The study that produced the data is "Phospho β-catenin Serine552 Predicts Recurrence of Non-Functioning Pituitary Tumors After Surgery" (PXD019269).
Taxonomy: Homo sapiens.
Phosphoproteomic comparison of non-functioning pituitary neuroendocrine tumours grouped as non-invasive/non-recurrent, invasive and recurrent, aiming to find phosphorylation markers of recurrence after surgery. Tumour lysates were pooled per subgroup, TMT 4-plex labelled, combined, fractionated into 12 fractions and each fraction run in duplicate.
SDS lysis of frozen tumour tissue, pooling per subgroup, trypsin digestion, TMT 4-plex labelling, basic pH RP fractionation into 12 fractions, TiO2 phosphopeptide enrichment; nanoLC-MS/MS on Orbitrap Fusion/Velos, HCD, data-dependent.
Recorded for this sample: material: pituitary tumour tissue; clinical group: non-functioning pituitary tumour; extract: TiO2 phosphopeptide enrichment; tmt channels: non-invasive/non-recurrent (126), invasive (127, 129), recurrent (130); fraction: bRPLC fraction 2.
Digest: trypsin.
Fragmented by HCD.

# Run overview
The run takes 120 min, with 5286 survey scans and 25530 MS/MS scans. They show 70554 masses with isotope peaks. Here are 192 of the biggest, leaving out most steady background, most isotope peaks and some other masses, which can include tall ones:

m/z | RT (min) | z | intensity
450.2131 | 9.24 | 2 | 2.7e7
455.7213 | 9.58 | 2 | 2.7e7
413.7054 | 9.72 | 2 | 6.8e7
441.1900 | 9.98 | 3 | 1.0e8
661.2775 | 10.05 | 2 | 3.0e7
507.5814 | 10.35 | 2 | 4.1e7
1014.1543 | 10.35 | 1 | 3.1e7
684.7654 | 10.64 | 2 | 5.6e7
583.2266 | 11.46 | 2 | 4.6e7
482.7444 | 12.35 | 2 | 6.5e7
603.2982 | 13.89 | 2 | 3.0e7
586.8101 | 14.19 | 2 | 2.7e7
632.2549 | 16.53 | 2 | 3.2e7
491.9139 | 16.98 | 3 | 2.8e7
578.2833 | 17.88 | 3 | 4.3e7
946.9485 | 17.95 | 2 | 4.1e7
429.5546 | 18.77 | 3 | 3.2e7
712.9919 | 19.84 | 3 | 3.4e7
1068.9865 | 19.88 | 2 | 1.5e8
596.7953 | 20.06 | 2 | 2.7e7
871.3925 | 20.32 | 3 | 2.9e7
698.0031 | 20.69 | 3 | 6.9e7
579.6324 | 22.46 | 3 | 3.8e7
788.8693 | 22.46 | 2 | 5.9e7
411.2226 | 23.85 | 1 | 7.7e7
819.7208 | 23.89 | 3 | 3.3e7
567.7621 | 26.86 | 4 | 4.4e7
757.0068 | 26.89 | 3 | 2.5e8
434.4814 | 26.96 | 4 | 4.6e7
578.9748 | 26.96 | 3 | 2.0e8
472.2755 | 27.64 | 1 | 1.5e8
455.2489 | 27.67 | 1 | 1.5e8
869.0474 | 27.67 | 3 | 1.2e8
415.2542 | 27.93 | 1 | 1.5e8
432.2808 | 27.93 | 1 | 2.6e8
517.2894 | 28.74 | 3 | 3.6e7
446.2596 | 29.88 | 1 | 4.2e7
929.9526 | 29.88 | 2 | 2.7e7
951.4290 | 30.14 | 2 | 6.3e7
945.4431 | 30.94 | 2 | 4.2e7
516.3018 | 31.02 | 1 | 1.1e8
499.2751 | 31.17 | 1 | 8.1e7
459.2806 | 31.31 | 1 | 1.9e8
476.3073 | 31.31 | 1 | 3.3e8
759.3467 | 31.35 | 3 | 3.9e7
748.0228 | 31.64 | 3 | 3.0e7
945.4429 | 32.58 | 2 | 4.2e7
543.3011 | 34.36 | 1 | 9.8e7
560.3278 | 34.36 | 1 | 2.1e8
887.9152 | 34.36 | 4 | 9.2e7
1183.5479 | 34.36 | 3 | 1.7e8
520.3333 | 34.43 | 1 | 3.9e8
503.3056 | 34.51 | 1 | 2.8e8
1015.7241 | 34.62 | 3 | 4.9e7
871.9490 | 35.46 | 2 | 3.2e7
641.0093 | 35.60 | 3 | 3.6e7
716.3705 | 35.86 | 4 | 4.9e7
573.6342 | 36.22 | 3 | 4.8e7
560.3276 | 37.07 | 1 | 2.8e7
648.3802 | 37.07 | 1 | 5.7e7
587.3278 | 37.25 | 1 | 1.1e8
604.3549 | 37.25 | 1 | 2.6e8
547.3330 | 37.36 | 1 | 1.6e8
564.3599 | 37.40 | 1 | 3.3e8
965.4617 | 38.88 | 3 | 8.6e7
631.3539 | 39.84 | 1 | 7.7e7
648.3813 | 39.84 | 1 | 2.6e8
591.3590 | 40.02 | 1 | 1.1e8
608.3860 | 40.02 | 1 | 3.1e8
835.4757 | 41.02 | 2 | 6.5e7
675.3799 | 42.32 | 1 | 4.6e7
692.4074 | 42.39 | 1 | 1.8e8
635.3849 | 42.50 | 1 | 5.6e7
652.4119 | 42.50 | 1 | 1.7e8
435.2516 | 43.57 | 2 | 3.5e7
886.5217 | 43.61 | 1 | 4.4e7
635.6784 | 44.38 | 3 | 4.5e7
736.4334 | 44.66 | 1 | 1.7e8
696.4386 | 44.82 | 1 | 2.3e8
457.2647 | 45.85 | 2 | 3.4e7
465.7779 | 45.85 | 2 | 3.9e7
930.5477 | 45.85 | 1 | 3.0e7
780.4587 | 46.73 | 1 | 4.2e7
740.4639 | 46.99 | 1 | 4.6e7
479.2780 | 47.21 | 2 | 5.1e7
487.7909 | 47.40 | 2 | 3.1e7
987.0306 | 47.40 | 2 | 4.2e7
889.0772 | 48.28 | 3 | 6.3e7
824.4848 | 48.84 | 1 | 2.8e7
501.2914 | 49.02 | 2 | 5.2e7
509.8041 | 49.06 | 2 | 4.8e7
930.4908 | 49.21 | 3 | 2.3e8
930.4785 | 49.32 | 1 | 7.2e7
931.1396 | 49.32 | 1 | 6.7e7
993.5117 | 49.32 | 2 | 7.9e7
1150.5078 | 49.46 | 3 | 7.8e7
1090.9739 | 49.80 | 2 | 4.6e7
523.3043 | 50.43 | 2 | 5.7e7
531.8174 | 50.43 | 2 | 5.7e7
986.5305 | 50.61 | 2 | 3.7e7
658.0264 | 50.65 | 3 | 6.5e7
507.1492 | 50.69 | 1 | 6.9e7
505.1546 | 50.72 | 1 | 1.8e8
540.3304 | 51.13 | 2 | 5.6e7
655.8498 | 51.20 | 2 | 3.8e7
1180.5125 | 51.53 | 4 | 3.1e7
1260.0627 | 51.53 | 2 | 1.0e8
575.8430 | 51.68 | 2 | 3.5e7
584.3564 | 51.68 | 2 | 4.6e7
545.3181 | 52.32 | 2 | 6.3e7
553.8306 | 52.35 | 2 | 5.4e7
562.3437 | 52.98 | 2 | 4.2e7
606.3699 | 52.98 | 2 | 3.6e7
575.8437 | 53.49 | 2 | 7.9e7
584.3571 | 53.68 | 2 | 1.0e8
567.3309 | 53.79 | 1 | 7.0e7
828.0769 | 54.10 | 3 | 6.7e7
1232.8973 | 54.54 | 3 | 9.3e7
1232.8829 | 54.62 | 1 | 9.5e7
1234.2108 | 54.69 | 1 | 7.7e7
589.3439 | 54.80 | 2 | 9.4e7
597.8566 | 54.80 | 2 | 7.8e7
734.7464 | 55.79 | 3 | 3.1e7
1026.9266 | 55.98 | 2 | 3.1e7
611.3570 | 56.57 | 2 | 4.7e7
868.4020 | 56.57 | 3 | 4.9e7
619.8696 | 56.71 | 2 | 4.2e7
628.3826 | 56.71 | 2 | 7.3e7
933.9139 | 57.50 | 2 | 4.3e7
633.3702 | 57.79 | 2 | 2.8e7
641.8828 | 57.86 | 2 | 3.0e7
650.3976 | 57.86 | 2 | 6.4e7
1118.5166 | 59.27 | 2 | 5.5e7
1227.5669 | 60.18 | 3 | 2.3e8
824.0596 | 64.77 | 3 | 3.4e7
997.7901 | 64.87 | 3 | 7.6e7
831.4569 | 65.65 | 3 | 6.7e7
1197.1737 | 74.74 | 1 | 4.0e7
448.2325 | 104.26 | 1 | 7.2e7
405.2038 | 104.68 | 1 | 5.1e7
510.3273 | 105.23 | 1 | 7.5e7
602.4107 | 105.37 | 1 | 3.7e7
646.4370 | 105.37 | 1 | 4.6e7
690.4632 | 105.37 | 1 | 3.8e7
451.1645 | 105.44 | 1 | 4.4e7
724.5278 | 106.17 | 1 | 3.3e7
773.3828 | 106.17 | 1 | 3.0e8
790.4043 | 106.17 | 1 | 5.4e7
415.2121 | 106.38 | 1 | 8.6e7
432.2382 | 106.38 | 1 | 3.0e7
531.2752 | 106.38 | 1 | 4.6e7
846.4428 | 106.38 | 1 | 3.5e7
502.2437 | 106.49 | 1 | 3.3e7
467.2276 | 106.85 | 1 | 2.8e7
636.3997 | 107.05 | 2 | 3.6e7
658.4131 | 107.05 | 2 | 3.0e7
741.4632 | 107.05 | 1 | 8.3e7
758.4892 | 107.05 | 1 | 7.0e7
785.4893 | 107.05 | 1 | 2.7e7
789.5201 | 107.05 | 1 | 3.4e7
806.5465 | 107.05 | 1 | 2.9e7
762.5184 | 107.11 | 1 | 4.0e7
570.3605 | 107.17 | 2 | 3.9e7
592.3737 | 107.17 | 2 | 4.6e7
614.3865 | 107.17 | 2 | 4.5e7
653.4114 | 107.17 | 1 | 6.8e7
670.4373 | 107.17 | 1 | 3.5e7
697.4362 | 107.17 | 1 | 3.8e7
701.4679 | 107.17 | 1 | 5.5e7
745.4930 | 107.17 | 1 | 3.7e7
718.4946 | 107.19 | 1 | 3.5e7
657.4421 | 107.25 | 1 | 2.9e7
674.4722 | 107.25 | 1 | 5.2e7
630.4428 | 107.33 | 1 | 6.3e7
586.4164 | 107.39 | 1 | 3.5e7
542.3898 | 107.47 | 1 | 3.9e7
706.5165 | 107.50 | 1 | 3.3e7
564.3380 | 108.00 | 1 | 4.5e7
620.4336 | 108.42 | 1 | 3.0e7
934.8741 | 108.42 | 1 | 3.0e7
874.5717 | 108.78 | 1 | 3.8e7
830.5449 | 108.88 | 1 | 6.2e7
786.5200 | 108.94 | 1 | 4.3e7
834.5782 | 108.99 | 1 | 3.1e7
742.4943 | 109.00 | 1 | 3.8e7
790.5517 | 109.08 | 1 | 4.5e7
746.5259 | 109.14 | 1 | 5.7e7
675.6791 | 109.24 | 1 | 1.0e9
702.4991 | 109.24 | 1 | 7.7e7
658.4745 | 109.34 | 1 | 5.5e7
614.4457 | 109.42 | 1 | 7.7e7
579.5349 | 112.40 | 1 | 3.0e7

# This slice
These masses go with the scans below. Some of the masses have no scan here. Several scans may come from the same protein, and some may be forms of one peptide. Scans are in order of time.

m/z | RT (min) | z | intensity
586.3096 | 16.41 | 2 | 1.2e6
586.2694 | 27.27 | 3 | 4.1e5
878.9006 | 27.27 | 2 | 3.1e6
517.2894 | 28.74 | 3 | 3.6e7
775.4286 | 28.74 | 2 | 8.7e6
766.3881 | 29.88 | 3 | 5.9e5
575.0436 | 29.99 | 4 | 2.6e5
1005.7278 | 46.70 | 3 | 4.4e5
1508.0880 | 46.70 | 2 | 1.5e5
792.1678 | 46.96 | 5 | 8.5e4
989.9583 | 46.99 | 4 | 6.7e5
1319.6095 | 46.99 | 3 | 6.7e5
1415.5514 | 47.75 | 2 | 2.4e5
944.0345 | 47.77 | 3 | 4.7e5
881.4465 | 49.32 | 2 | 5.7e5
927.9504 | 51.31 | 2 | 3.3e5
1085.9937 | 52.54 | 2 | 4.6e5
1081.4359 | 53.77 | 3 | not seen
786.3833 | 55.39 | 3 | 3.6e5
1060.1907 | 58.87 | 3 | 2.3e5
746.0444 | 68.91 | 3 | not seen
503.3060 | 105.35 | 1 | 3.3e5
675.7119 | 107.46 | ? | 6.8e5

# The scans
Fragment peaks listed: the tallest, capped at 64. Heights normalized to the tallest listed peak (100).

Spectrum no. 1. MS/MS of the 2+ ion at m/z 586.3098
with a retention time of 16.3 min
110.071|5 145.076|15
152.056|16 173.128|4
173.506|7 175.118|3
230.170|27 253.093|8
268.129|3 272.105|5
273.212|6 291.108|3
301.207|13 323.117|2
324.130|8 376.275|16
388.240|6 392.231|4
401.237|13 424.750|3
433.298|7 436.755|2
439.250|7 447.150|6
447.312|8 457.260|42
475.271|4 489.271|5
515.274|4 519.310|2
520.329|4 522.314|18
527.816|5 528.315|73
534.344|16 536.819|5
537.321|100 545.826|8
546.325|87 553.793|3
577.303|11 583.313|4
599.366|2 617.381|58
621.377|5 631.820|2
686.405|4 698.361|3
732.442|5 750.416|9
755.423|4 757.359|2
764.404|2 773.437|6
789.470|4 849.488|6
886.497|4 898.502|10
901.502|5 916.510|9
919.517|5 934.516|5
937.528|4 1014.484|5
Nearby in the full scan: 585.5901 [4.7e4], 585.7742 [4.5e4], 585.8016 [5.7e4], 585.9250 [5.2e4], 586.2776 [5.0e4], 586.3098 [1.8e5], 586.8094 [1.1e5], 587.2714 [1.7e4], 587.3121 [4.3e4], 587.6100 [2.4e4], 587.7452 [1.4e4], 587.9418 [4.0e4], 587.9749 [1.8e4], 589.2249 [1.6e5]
Peaks accounted for:
y(1)+ +K[+229.1629]: 376.275
y(2)+ +G: 433.298
y(3)+ +S: 520.329
y(4)+ +P: 617.381
b(1)+ +[+229.1629]-A: 301.207
b(2)+ +S: 388.240
y(4)-H2O+: 599.366
y(5)-H3PO4+: 686.405
y(6)-H3PO4+: 773.437
b(3)-H3PO4+: 457.260
b(6)-H3PO4+: 698.361
a(1)+: 273.212
prec-H3PO4++: 537.321
prec-H2O++: 577.303
intact tag: 230.170
Proposed sequence: [+229.1629]-ASS[+79.9663]PSGK[+229.1629] 99%
From: Threonine--tRNA ligase 1, cytoplasmic (TARS1, P26639)

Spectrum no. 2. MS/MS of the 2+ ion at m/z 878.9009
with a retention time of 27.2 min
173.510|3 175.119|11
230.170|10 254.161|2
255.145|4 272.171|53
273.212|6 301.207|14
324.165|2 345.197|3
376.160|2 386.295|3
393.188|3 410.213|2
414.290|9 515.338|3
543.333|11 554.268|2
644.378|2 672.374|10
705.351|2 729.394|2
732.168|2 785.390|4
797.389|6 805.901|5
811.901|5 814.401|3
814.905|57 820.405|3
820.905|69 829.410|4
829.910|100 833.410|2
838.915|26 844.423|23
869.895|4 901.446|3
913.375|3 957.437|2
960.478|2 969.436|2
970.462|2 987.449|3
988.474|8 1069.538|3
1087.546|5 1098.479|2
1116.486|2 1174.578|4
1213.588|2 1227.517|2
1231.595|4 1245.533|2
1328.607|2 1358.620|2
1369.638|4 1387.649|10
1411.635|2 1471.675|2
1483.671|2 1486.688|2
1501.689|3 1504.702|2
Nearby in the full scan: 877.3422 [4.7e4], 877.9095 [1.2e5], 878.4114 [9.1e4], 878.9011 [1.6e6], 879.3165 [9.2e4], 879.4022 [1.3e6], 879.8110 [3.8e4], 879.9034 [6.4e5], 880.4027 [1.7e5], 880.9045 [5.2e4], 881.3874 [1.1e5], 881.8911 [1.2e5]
Peaks accounted for:
y(1)+ +R: 175.119
y(2)+ +P: 272.171
y(9)+: 913.375
b(1)+ +[+229.1629]-A: 301.207
b(2)+ +L: 414.290
b(3)+ +E: 543.333
b(4)+ +E: 672.374
b(5)+ +G: 729.394
b(6)+ +D: 844.423
b(7)+ +G: 901.446
b(8)+ +S: 988.474
b(9)+ +V: 1087.546
b(10)+ +S: 1174.578
b(11)+ +G: 1231.595
y(2)-H2O+: 254.161
y(2)-NH3+: 255.145
y(7)-H2O++: 376.160
y(11)-H3PO4+: 987.449
y(12)-H3PO4+: 1116.486
y(13)-H3PO4+: 1245.533
y(14)-H3PO4+: 1358.620
b(8)-H2O+: 970.462
b(9)-H2O+: 1069.538
b(11)-H2O+: 1213.588
b(13)-H3PO4+: 1387.649
a(1)+: 273.212
a(2)+: 386.295
a(3)+: 515.338
a(4)+: 644.378
a(8)+: 960.478
prec-H3PO4++: 829.910
prec-H2O++: 869.895
intact tag: 230.170
Proposed sequence: [+229.1629]-ALEEGDGSVSGSS[+79.9663]PR 95%
From: Formin-binding protein 4 (FNBP4, Q8N3X1)

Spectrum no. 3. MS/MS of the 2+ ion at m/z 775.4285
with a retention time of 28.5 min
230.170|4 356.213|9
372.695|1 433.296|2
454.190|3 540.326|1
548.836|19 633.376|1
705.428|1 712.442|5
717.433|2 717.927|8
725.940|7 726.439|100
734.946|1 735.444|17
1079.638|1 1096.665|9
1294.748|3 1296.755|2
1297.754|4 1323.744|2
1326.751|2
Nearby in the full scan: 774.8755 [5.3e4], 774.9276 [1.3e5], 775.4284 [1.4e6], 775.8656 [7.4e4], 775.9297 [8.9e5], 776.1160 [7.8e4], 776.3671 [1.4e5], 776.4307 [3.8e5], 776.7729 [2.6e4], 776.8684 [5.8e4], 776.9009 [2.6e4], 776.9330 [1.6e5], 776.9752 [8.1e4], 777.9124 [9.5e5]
Peaks accounted for:
y(2)+ +GK[+229.1629]: 433.296
y(4)+ +AE: 633.376
y(8)+: 1096.665
y(8)++: 548.836
b(2)+ +[+229.1629]-GS[+79.9663]: 454.190
y(8)-NH3+: 1079.638
y(8)-NH3++: 540.326
b(2)-H3PO4+: 356.213
prec-H3PO4++: 726.439
intact tag: 230.170
Proposed sequence: [+229.1629]-GS[+79.9663]PPLRAEGK[+229.1629] 90%
From: Ganglioside-induced differentiation-associated protein 1 (GDAP1, Q8TB36)

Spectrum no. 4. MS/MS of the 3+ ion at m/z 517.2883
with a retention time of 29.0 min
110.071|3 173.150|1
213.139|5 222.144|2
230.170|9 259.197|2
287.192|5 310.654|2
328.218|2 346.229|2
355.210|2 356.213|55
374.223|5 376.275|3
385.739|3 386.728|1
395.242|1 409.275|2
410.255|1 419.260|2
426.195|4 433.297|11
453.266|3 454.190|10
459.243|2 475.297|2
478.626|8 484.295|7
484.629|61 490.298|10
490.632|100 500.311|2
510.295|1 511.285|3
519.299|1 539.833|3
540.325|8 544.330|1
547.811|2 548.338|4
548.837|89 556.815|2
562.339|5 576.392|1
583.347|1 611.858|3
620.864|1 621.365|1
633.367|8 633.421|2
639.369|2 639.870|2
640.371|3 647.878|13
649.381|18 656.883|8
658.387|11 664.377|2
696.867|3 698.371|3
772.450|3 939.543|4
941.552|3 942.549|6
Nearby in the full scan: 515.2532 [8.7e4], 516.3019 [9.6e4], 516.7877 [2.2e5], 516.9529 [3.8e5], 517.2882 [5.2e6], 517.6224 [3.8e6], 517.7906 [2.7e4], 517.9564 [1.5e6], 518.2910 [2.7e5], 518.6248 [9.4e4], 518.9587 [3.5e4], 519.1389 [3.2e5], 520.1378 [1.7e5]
The same neutral mass as scan 3, in a different charge state. Recurring here: that scan's b(2)+, y(2)+ and y(8)++.
Peaks accounted for:
y(1)+ +K[+229.1629]: 376.275
y(2)+ +G: 433.297
y(3)+ +E: 562.339
y(5)++ +RA: 395.242
y(7)++ +PL: 500.311
y(8)++ +P: 548.837
b(1)+ +[+229.1629]-G: 287.192
b(2)+ +S[+79.9663]: 454.190
b(6)++: 459.243
y(3)-H2O+: 544.330
y(5)-NH3+: 772.450
y(5)-NH3++: 386.728
y(8)-H2O++: 539.833
y(8)-NH3++: 540.325
y(9)-H3PO4++: 583.347
b(2)-H3PO4+: 356.213
b(3)-H3PO4+: 453.266
b(6)-H3PO4++: 410.255
b(8)-H3PO4++: 510.295
a(1)+: 259.197
a(2)+: 426.195
prec-H3PO4+++: 484.629
prec-H2O+++: 511.285
internal-PPLRAE: 664.377
intact tag: 230.170
Proposed sequence: [+229.1629]-GS[+79.9663]PPLRAEGK[+229.1629] 99%
From: Ganglioside-induced differentiation-associated protein 1 (GDAP1, Q8TB36)

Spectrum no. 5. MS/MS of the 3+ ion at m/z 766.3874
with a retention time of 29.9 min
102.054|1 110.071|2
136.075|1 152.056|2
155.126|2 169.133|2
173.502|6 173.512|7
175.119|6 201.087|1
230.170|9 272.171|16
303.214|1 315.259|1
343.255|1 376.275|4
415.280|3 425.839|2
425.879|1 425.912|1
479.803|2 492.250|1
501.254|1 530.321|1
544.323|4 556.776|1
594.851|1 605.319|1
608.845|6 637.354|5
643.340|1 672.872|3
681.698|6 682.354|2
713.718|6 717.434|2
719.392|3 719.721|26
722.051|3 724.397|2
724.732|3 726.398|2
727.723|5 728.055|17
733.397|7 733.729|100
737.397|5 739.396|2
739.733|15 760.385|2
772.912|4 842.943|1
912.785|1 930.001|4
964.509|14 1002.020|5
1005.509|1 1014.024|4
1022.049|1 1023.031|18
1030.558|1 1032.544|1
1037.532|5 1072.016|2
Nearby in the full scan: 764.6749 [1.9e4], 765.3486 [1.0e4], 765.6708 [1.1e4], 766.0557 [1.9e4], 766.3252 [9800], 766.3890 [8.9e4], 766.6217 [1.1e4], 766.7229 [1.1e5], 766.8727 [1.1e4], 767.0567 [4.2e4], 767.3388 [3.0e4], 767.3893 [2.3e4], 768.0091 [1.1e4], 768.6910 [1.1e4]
Peaks accounted for:
y(1)+ +R: 175.119
y(2)+ +P: 272.171
b(1)+ +[+229.1629]-I: 343.255
b(3)++ +K[+229.1629]E: 415.280
b(4)++ +E: 479.803
b(5)++ +E: 544.323
b(6)++ +E: 608.845
b(7)++ +G: 637.354
b(8)++ +A: 672.872
b(9)++ +E: 737.397
b(10)++ +A: 772.912
b(13)++ +SAR: 930.001
y(7)-H3PO4+: 726.398
y(10)-H3PO4++: 492.250
y(11)-H3PO4++: 556.776
b(12)-H2O++: 842.943
b(14)-H3PO4++: 964.509
a(1)+: 315.259
prec-H3PO4+++: 733.729
prec-H2O+++: 760.385
internal-AE: 201.087
imm. E: 102.054
intact tag: 230.170
Proposed sequence: [+229.1629]-IK[+229.1629]EEEEGAEASARS[+79.9663]PR 95%
From: Progesterone receptor (PGR, P06401)

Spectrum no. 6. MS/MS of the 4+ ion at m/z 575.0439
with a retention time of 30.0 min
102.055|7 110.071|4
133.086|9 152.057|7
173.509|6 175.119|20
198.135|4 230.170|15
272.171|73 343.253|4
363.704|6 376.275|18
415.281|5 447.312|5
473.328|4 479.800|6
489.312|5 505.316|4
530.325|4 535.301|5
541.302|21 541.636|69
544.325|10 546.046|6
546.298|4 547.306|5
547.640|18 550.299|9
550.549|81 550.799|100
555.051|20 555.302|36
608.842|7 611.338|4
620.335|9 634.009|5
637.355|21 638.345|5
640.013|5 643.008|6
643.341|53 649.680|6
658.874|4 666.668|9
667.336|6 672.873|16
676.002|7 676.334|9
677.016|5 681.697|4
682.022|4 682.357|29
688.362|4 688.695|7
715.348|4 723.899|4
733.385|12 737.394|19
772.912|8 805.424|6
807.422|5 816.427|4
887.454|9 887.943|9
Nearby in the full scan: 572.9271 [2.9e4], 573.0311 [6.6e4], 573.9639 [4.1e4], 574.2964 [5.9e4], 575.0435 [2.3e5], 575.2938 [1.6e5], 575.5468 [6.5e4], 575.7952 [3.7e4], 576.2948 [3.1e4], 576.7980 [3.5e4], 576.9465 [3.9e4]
The same neutral mass as scan 5, in a different charge state and at about the same time. The peaks in common include that scan's b(5)++, b(6)++, b(7)++, b(8)++, b(9)++, b(10)++, y(1)+ and y(2)+.
Peaks accounted for:
y(1)+ +R: 175.119
y(2)+ +P: 272.171
b(1)+ +[+229.1629]-I: 343.253
b(3)++ +K[+229.1629]E: 415.281
b(4)++ +E: 479.800
b(5)++ +E: 544.325
b(6)++ +E: 608.842
b(7)++ +G: 637.355
b(8)++ +A: 672.873
b(9)++ +E: 737.394
b(10)++ +A: 772.912
b(11)++ +S: 816.427
b(13)+++ +AR: 620.335
b(14)+++ +S[+79.9663]: 676.002
y(7)-H3PO4++: 363.704
b(11)-H2O++: 807.422
prec-H3PO4++++: 550.549
imm. E: 102.055
intact tag: 230.170
prec-H3PO4++++ isotope: 550.799
b(14)+++ isotope: 676.334
Proposed sequence: [+229.1629]-IK[+229.1629]EEEEGAEASARS[+79.9663]PR 95%
From: Progesterone receptor (PGR, P06401)

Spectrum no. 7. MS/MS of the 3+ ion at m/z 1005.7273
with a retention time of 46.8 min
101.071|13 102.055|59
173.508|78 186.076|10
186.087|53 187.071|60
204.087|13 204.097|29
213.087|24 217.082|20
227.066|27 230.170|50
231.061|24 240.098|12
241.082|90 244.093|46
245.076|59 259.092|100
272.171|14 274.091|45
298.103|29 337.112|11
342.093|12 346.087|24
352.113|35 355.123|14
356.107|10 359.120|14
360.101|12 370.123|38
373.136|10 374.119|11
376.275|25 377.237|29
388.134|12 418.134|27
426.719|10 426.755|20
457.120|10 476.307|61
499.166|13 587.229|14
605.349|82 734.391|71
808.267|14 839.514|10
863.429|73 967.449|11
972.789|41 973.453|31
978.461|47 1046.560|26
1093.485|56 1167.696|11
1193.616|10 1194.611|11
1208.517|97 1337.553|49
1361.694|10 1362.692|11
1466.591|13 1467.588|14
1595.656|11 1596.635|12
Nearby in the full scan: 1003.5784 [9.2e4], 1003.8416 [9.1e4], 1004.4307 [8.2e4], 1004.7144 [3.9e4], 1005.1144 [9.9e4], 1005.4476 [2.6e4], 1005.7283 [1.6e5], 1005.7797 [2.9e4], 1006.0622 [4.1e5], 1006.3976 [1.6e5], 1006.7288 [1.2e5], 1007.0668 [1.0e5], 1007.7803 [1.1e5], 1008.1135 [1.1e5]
Peaks accounted for:
y(2)+ +QG: 204.097
b(1)+ +[+229.1629]-F: 377.237
b(2)+ +V: 476.307
b(3)+ +E: 605.349
b(4)+ +E: 734.391
b(5)+ +E: 863.429
b(6)+ +D: 978.461
b(7)+ +D: 1093.485
b(8)+ +D: 1208.517
b(9)+ +E: 1337.553
b(10)+ +E: 1466.591
b(11)+ +E: 1595.656
y(2)-H2O+: 186.087
y(2)-NH3+: 187.071
internal-EDD-H2O: 342.093
internal-DDD: 346.087
internal-EEN-H2O: 355.123
internal-EED-H2O: 356.107
internal-DDQ: 359.120
internal-EDD: 360.101
internal-EEE-H2O: 370.123
internal-EEN: 373.136
internal-EED: 374.119
internal-EEE: 388.134
imm. Q: 101.071
imm. E: 102.055
intact tag: 230.170
b(10)+ isotope: 1467.588
Proposed sequence: [+229.1629]-FVEEEDDDEEEEEENLDDQDEQG 99%
From: Transcription elongation factor SPT6 (SUPT6H, Q7KZ85)

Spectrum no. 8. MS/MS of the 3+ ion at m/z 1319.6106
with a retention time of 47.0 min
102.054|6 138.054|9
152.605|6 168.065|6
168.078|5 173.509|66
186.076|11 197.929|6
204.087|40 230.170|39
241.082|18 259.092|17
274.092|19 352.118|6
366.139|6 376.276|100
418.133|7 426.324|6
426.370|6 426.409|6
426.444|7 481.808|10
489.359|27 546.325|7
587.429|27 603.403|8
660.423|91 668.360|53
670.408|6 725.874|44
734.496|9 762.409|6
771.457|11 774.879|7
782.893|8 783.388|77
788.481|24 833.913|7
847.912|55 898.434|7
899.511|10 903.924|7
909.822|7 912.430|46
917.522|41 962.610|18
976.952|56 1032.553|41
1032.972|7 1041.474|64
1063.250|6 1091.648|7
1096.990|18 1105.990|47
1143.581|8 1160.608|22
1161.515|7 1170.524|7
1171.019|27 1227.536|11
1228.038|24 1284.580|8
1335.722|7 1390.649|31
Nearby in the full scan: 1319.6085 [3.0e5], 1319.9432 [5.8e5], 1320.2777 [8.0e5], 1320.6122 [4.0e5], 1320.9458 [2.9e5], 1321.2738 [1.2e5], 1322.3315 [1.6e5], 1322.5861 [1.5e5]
Peaks accounted for:
y(1)+ +K[+229.1629]: 376.276
y(2)+ +L: 489.359
y(3)+ +N: 603.403
y(4)+ +G: 660.423
y(5)+ +Q: 788.481
y(6)+ +E: 917.522
y(7)+ +D: 1032.553
y(8)+ +Q: 1160.608
y(10)+ +DD: 1390.649
b(1)+ +[+229.1629]-K[+229.1629]: 587.429
b(2)+ +F: 734.496
b(4)+ +VE: 962.610
b(4)++: 481.808
b(5)+ +E: 1091.648
b(5)++: 546.325
b(7)+ +ED: 1335.722
b(7)++: 668.360
b(8)++ +D: 725.874
b(9)++ +D: 783.388
b(10)++ +E: 847.912
b(11)++ +E: 912.430
b(12)++ +E: 976.952
b(13)++ +E: 1041.474
b(14)++ +E: 1105.990
b(15)++ +E: 1170.524
b(16)++ +N: 1227.536
y(5)-NH3+: 771.457
y(6)-H2O+: 899.511
y(8)-NH3+: 1143.581
b(9)-NH3++: 774.879
b(11)-NH3++: 903.924
b(13)-NH3++: 1032.972
b(14)-H2O++: 1096.990
b(15)-H2O++: 1161.515
internal-EE-H2O: 241.082
internal-EE: 259.092
imm. E: 102.054
intact tag: 230.170
b(16)++ isotope: 1228.038
Proposed sequence: [+229.1629]-K[+229.1629]FVEEEDDDEEEEEENLDDQDEQGNLK[+229.1629] 99%
From: Transcription elongation factor SPT6 (SUPT6H, Q7KZ85)

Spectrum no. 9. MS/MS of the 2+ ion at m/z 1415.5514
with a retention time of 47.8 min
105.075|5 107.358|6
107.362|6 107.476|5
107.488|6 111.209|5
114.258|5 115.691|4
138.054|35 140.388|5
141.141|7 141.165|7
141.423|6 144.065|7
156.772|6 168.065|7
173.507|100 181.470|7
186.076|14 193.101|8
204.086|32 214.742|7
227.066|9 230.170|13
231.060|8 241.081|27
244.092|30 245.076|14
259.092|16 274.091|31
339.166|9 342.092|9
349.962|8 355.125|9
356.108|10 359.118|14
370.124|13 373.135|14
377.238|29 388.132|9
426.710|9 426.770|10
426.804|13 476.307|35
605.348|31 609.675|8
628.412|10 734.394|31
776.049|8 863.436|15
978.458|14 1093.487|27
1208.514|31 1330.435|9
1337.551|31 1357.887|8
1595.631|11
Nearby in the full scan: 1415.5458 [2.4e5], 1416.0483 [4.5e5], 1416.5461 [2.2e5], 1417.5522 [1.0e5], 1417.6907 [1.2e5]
Relative to scan 7, the neutral mass is about 185.07 Da lighter. Shared peaks include that scan's b(3)+, b(4)+, b(5)+, b(6)+, b(7)+, b(8)+, b(9)+ and b(11)+.
Peaks accounted for:
b(1)+ +[+229.1629]-F: 377.238
b(2)+ +V: 476.307
b(3)+ +E: 605.348
b(4)+ +E: 734.394
b(5)+ +E: 863.436
b(6)+ +D: 978.458
b(7)+ +D: 1093.487
b(8)+ +D: 1208.514
b(9)+ +E: 1337.551
b(11)+ +EE: 1595.631
y(2)-H2O+: 245.076
y(3)-H2O+: 373.135
internal-DDQ: 359.118
internal-EEE-H2O: 370.124
internal-EEE: 388.132
intact tag: 230.170
Proposed sequence: [+229.1629]-FVEEEDDDEEEEEENLDDQDE 99%
From: Transcription elongation factor SPT6 (SUPT6H, Q7KZ85)

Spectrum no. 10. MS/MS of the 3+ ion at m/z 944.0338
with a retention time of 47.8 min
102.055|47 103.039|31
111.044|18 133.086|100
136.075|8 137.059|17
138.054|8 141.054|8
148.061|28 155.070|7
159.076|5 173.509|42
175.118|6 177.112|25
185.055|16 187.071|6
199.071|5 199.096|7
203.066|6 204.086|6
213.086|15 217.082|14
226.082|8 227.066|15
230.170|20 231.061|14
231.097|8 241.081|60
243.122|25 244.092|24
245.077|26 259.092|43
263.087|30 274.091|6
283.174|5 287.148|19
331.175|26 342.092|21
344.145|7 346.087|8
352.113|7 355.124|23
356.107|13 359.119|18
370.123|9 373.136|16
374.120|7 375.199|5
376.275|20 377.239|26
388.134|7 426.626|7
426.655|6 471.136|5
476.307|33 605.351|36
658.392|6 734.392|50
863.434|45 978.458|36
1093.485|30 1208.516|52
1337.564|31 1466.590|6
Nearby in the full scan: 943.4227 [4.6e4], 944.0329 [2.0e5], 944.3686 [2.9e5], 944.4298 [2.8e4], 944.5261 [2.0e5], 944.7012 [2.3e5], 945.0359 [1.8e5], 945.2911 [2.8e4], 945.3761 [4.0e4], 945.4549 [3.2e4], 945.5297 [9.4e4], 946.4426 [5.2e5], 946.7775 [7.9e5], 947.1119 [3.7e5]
The same neutral mass as scan 9, at another charge and at about the same time. Recurring here: scan 9's b(2)+, b(3)+, b(4)+, b(5)+, b(6)+, b(7)+, b(8)+ and b(9)+.
Peaks accounted for:
y(1)+ +E: 148.061
y(2)+ +D: 263.087
b(1)+ +[+229.1629]-F: 377.239
b(2)+ +V: 476.307
b(3)+ +E: 605.351
b(4)+ +E: 734.392
b(5)+ +E: 863.434
b(6)+ +D: 978.458
b(7)+ +D: 1093.485
b(8)+ +D: 1208.516
b(9)+ +E: 1337.564
b(10)+ +E: 1466.590
y(2)-H2O+: 245.077
y(3)-H2O+: 373.136
y(3)-NH3+: 374.120
internal-LDD: 344.145
internal-DDD: 346.087
internal-DDQ: 359.119
internal-EEE-H2O: 370.123
internal-EEE: 388.134
imm. E: 102.055
intact tag: 230.170
Proposed sequence: [+229.1629]-FVEEEDDDEEEEEENLDDQDE 99%
From: Transcription elongation factor SPT6 (SUPT6H, Q7KZ85)

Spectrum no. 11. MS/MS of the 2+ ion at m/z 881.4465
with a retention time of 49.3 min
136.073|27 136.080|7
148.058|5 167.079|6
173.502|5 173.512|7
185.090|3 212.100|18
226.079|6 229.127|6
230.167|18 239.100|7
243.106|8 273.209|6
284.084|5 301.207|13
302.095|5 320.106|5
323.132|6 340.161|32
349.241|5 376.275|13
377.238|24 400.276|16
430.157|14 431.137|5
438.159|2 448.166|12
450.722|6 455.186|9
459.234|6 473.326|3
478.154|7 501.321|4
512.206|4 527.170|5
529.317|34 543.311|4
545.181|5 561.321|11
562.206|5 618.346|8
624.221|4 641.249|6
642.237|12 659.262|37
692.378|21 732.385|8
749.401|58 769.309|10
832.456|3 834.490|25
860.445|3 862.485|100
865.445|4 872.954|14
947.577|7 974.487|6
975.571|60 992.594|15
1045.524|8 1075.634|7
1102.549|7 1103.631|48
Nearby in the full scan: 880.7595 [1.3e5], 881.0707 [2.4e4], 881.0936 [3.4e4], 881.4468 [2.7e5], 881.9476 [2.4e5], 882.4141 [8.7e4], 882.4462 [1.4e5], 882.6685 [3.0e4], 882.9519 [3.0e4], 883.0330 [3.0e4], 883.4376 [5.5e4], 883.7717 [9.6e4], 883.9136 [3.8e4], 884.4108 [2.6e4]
Peaks accounted for:
y(1)+ +E: 148.058
y(3)+ +DG: 320.106
y(4)+ +Q: 448.166
y(5)+ +N: 562.206
y(6)+ +P: 659.262
b(1)+ +[+229.1629]-A: 301.207
b(2)+ +V: 400.276
b(3)+ +E: 529.317
b(4)+ +Y: 692.378
b(5)+ +G: 749.401
b(6)+ +L: 862.485
b(7)+ +I: 975.571
b(8)+ +Q: 1103.631
y(3)-H2O+: 302.095
y(4)-H2O+: 430.157
y(4)-NH3+: 431.137
y(5)-NH3+: 545.181
y(6)-H2O+: 641.249
y(6)-NH3+: 642.237
y(7)-H2O+: 769.309
a(1)+: 273.209
a(3)+: 501.321
a(6)+: 834.490
a(7)+: 947.577
a(8)+: 1075.634
internal-NQ: 243.106
internal-QPN: 340.161
internal-PNQD: 455.186
internal-PNQDG: 512.206
imm. Y: 136.073
Proposed sequence: [+229.1629]-AVEYGLIQPNQDGE 99%
From: Protein unc-45 homolog A (UNC45A, Q9H3U1)

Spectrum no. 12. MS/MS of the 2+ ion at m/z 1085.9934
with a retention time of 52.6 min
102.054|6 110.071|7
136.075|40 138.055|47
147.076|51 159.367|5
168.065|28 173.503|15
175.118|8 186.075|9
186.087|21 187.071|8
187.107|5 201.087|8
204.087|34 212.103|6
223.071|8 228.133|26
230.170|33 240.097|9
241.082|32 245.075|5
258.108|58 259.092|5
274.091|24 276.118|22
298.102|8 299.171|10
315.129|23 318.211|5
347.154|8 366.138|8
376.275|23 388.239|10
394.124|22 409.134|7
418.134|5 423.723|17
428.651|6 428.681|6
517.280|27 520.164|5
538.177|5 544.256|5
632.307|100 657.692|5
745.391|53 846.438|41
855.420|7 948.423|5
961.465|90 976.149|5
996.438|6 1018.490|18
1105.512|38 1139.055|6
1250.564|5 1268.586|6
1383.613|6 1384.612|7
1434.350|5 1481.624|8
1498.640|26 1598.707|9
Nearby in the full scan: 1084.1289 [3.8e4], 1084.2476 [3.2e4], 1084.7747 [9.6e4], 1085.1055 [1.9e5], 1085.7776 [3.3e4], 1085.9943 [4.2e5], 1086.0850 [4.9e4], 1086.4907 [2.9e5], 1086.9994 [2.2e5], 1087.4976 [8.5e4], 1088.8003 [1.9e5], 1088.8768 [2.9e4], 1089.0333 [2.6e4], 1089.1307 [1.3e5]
Peaks accounted for:
y(1)+ +Q: 147.076
y(2)+ +E: 276.118
y(3)+ +A: 347.154
b(2)+ +[+229.1629]-SA: 388.239
b(3)+ +E: 517.280
b(4)+ +D: 632.307
b(5)+ +L: 745.391
b(6)+ +T: 846.438
b(7)+ +D: 961.465
b(8)+ +G: 1018.490
b(9)+ +S: 1105.512
b(10)+ +Y: 1268.586
b(11)+ +D: 1383.613
b(12)+ +D: 1498.640
y(2)-H2O+: 258.108
y(2)-NH3+: 259.092
b(10)-H2O+: 1250.564
internal-NA: 186.087
internal-AE: 201.087
internal-LN: 228.133
internal-ED: 245.075
internal-LNA: 299.171
internal-NAE: 315.129
internal-YDD: 394.124
imm. E: 102.054
imm. Y: 136.075
intact tag: 230.170
b(11)+ isotope: 1384.612
Proposed sequence: [+229.1629]-SAEDLTDGSYDDVLNAEQ 99%
From: Isoform 2 of Armadillo repeat-containing protein 10 (ARMC10, Q8N2F6-2) (or a close relative)

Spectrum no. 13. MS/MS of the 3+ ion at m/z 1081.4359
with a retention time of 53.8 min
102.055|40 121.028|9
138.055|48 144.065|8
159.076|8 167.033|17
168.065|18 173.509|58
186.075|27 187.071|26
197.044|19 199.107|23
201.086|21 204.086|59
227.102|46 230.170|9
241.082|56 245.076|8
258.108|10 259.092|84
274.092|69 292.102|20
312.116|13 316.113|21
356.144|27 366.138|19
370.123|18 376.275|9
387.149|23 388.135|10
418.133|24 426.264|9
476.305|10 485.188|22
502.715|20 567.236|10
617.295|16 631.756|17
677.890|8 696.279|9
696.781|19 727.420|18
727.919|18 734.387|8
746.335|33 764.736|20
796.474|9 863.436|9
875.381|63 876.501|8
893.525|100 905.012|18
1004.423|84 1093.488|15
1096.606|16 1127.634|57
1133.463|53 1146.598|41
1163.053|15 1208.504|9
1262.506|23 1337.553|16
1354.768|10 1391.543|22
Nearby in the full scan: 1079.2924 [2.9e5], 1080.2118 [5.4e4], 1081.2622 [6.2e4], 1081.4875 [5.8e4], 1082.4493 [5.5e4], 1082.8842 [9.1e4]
Relative to scan 7, this peptide measures about 227.13 Da heavier. Shared peaks include scan 7's b(2)+, b(4)+, b(5)+, b(7)+, b(8)+ and b(9)+.
Peaks accounted for:
b(2)+ +[+229.1629]-FV: 476.305
b(4)+ +EE: 734.387
b(5)+ +E: 863.436
b(7)+ +DD: 1093.488
b(8)+ +D: 1208.504
b(9)+ +E: 1337.553
imm. E: 102.055
intact tag: 230.170
Proposed sequence: [+229.1629]-FVEEEDDDEEEEEENLDDQDEQGNL 65%
From: Transcription elongation factor SPT6 (SUPT6H, Q7KZ85), if the peptide is right

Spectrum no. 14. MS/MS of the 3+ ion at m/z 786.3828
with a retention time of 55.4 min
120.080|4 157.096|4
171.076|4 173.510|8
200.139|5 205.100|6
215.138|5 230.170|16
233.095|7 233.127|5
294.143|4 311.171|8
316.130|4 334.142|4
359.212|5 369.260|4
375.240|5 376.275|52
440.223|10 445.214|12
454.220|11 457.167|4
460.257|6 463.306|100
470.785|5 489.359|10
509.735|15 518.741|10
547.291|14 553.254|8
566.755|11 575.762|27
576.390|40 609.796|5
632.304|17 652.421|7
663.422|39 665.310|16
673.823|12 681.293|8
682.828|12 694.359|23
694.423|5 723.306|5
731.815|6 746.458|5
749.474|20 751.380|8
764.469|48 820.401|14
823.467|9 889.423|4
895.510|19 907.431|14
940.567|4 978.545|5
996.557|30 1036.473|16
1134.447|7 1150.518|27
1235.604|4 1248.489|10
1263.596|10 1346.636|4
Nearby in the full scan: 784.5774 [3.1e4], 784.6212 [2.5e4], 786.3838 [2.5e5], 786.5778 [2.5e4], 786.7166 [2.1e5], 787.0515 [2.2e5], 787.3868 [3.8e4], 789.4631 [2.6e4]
Peaks accounted for:
y(1)+ +K[+229.1629]: 376.275
y(2)+ +S: 463.306
y(3)+ +L: 576.390
y(4)+ +S: 663.422
y(5)+ +T: 764.469
y(6)+ +M: 895.510
y(7)+ +T: 996.557
b(1)+ +[+229.1629]-E: 359.212
b(2)+ +T: 460.257
b(3)+ +S: 547.291
b(4)+ +F: 694.359
b(5)+ +G: 751.380
b(8)+ +S[+79.9663]SE: 1134.447
b(9)+ +N: 1248.489
y(5)-H2O+: 746.458
y(7)-H2O+: 978.545
b(6)-H3PO4+: 820.401
b(7)-H3PO4+: 907.431
b(8)-H3PO4+: 1036.473
b(9)-H3PO4+: 1150.518
b(10)-H3PO4+: 1263.596
internal-TM-CO: 205.100
internal-IT: 215.138
internal-TM: 233.095
internal-TMT-H2O: 316.130
internal-TMT: 334.142
imm. F: 120.080
intact tag: 230.170
Proposed sequence: [+229.1629]-ETSFGS[+79.9663]SENITMTSLSK[+229.1629] 75% / [+229.1629]-ETSFGSS[+79.9663]ENITMTSLSK[+229.1629] 25%
The site of the modification is ambiguous.
From: Synergin gamma (SYNRG, Q9UMZ2)

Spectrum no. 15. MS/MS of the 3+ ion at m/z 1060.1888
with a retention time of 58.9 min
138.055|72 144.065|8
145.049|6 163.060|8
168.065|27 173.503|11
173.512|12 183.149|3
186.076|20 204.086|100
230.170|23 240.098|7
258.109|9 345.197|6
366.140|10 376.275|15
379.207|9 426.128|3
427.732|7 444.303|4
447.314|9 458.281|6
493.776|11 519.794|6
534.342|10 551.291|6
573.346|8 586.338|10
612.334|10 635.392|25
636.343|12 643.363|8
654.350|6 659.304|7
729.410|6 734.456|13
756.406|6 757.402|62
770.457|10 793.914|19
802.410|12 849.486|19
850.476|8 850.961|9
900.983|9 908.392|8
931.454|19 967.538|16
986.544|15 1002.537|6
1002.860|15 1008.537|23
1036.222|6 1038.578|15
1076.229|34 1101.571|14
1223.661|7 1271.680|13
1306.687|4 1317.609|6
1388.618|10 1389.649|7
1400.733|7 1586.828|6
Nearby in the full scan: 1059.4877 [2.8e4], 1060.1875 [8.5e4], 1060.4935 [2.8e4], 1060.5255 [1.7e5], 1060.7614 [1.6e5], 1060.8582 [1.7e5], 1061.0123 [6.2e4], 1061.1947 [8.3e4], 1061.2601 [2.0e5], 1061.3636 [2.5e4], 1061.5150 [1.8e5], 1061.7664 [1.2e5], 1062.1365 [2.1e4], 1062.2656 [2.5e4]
Peaks accounted for:
y(10)+: 1271.680
y(10)++: 636.343
b(21)++: 1317.609
y(14)-H2O++: 850.476
y(14)-NH3++: 850.961
intact tag: 230.170
Proposed sequence: [+229.1629]-GLGT[+79.9663]DEDAIIS[+79.9663]VLAYRNTAQRQEIR 15% / [+229.1629]-GLGTDEDAIIS[+79.9663]VLAY[+79.9663]RNTAQRQEIR 15% / [+229.1629]-GLGT[+79.9663]DEDAIISVLAY[+79.9663]RNTAQRQEIR 10% / [+229.1629]-GLGTDEDAIIS[+79.9663]VLAYRNT[+79.9663]AQRQEIR 10%
The site of the modification is ambiguous.
From: Annexin A4 (ANXA4, P09525), if the peptide is right

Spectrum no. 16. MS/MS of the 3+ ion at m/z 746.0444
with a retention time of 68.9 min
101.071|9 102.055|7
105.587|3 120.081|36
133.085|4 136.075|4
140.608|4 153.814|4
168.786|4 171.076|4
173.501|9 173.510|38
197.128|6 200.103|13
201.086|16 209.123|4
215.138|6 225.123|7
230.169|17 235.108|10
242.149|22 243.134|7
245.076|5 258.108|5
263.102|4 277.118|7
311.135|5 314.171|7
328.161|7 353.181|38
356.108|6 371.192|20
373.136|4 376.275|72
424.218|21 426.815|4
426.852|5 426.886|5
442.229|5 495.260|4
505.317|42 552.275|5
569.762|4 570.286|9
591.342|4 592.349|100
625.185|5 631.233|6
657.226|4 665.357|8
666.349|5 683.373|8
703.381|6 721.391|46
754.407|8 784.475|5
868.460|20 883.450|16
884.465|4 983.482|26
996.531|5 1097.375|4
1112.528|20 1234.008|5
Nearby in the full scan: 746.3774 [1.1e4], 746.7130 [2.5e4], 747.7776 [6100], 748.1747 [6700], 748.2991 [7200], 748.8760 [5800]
Peaks accounted for:
y(1)+ +K[+229.1629]: 376.275
y(2)+ +E: 505.317
y(3)+ +S: 592.349
y(4)+ +E: 721.391
y(5)+ +F: 868.460
y(6)+ +D: 983.482
y(7)+ +E: 1112.528
b(2)+ +EL: 243.134
b(3)+ +Q: 371.192
b(4)+ +A: 442.229
b(5)+ +Q: 570.286
b(6)+ +I: 683.373
b(7)+ +A: 754.407
b(8)+ +E: 883.450
b(9)+ +L: 996.531
y(4)-H2O+: 703.381
b(2)-H2O+: 225.123
b(3)-H2O+: 353.181
b(4)-H2O+: 424.218
b(5)-H2O+: 552.275
b(6)-H2O+: 665.357
b(6)-NH3+: 666.349
a(1)+: 102.055
a(2)+: 215.138
internal-QA: 200.103
internal-AE: 201.086
internal-DF-CO: 235.108
internal-LQ: 242.149
internal-ED: 245.076
internal-QE: 258.108
internal-DF: 263.102
internal-FE: 277.118
internal-IAE: 314.171
internal-QAQ: 328.161
internal-QED: 373.136
imm. Q: 101.071
imm. F: 120.081
intact tag: 230.169
Proposed sequence: ELQAQIAELQEDFESEK[+229.1629] 99%
From: Myosin-10 (MYH10, P35580)

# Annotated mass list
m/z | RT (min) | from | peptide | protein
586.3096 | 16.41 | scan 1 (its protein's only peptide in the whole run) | [+229.1629]-ASS[+79.9663]PSGK[+229.1629] | TARS1 (rests on one peptide)
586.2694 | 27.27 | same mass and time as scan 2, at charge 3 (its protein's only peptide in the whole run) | [+229.1629]-ALEEGDGSVSGSS[+79.9663]PR | FNBP4 (rests on one peptide)
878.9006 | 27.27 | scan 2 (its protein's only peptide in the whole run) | [+229.1629]-ALEEGDGSVSGSS[+79.9663]PR | FNBP4 (rests on one peptide)
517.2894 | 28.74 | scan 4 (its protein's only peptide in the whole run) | [+229.1629]-GS[+79.9663]PPLRAEGK[+229.1629] | GDAP1 (rests on one peptide)
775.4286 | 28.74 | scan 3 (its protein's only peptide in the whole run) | [+229.1629]-GS[+79.9663]PPLRAEGK[+229.1629] | GDAP1 (rests on one peptide)
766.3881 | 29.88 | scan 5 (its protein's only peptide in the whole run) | [+229.1629]-IK[+229.1629]EEEEGAEASARS[+79.9663]PR | PGR (rests on one peptide)
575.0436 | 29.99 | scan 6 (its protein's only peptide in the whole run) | [+229.1629]-IK[+229.1629]EEEEGAEASARS[+79.9663]PR | PGR (rests on one peptide)
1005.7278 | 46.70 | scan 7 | [+229.1629]-FVEEEDDDEEEEEENLDDQDEQG | SUPT6H
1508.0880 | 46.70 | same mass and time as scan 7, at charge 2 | [+229.1629]-FVEEEDDDEEEEEENLDDQDEQG | SUPT6H
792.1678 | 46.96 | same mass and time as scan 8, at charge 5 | [+229.1629]-K[+229.1629]FVEEEDDDEEEEEENLDDQDEQGNLK[+229.1629] | SUPT6H
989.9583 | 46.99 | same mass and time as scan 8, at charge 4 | [+229.1629]-K[+229.1629]FVEEEDDDEEEEEENLDDQDEQGNLK[+229.1629] | SUPT6H
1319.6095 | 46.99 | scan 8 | [+229.1629]-K[+229.1629]FVEEEDDDEEEEEENLDDQDEQGNLK[+229.1629] | SUPT6H
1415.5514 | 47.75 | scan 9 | [+229.1629]-FVEEEDDDEEEEEENLDDQDE | SUPT6H
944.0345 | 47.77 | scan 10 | [+229.1629]-FVEEEDDDEEEEEENLDDQDE | SUPT6H
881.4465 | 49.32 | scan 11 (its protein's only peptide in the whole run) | [+229.1629]-AVEYGLIQPNQDGE | UNC45A (rests on one peptide)
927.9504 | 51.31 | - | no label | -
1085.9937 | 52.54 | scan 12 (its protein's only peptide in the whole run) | [+229.1629]-SAEDLTDGSYDDVLNAEQ | ARMC10 (or a close relative) (rests on one peptide)
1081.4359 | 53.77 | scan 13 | [+229.1629]-FVEEEDDDEEEEEENLDDQDEQGNL (uncertain) | SUPT6H, if the peptide is right
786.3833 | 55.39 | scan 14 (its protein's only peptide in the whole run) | [+229.1629]-ETSFGS[+79.9663]SENITMTSLSK[+229.1629] (site uncertain) | SYNRG (rests on one peptide)
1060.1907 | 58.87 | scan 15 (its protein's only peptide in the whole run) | [+229.1629]-GLGT[+79.9663]DEDAIIS[+79.9663]VLAYRNTAQRQEIR (only a guess) | ANXA4, if the peptide is right (rests on one peptide)
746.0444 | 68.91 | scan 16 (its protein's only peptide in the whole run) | ELQAQIAELQEDFESEK[+229.1629] | MYH10 (rests on one peptide)
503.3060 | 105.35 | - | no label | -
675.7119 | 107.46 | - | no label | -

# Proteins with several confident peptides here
- Scans 7, 8, 9 and 10: 3 peptides of Transcription elongation factor SPT6 (SUPT6H, Q7KZ85). These scans cover residues 29-55 of its 1726 residues. Scan 13 may belong here too.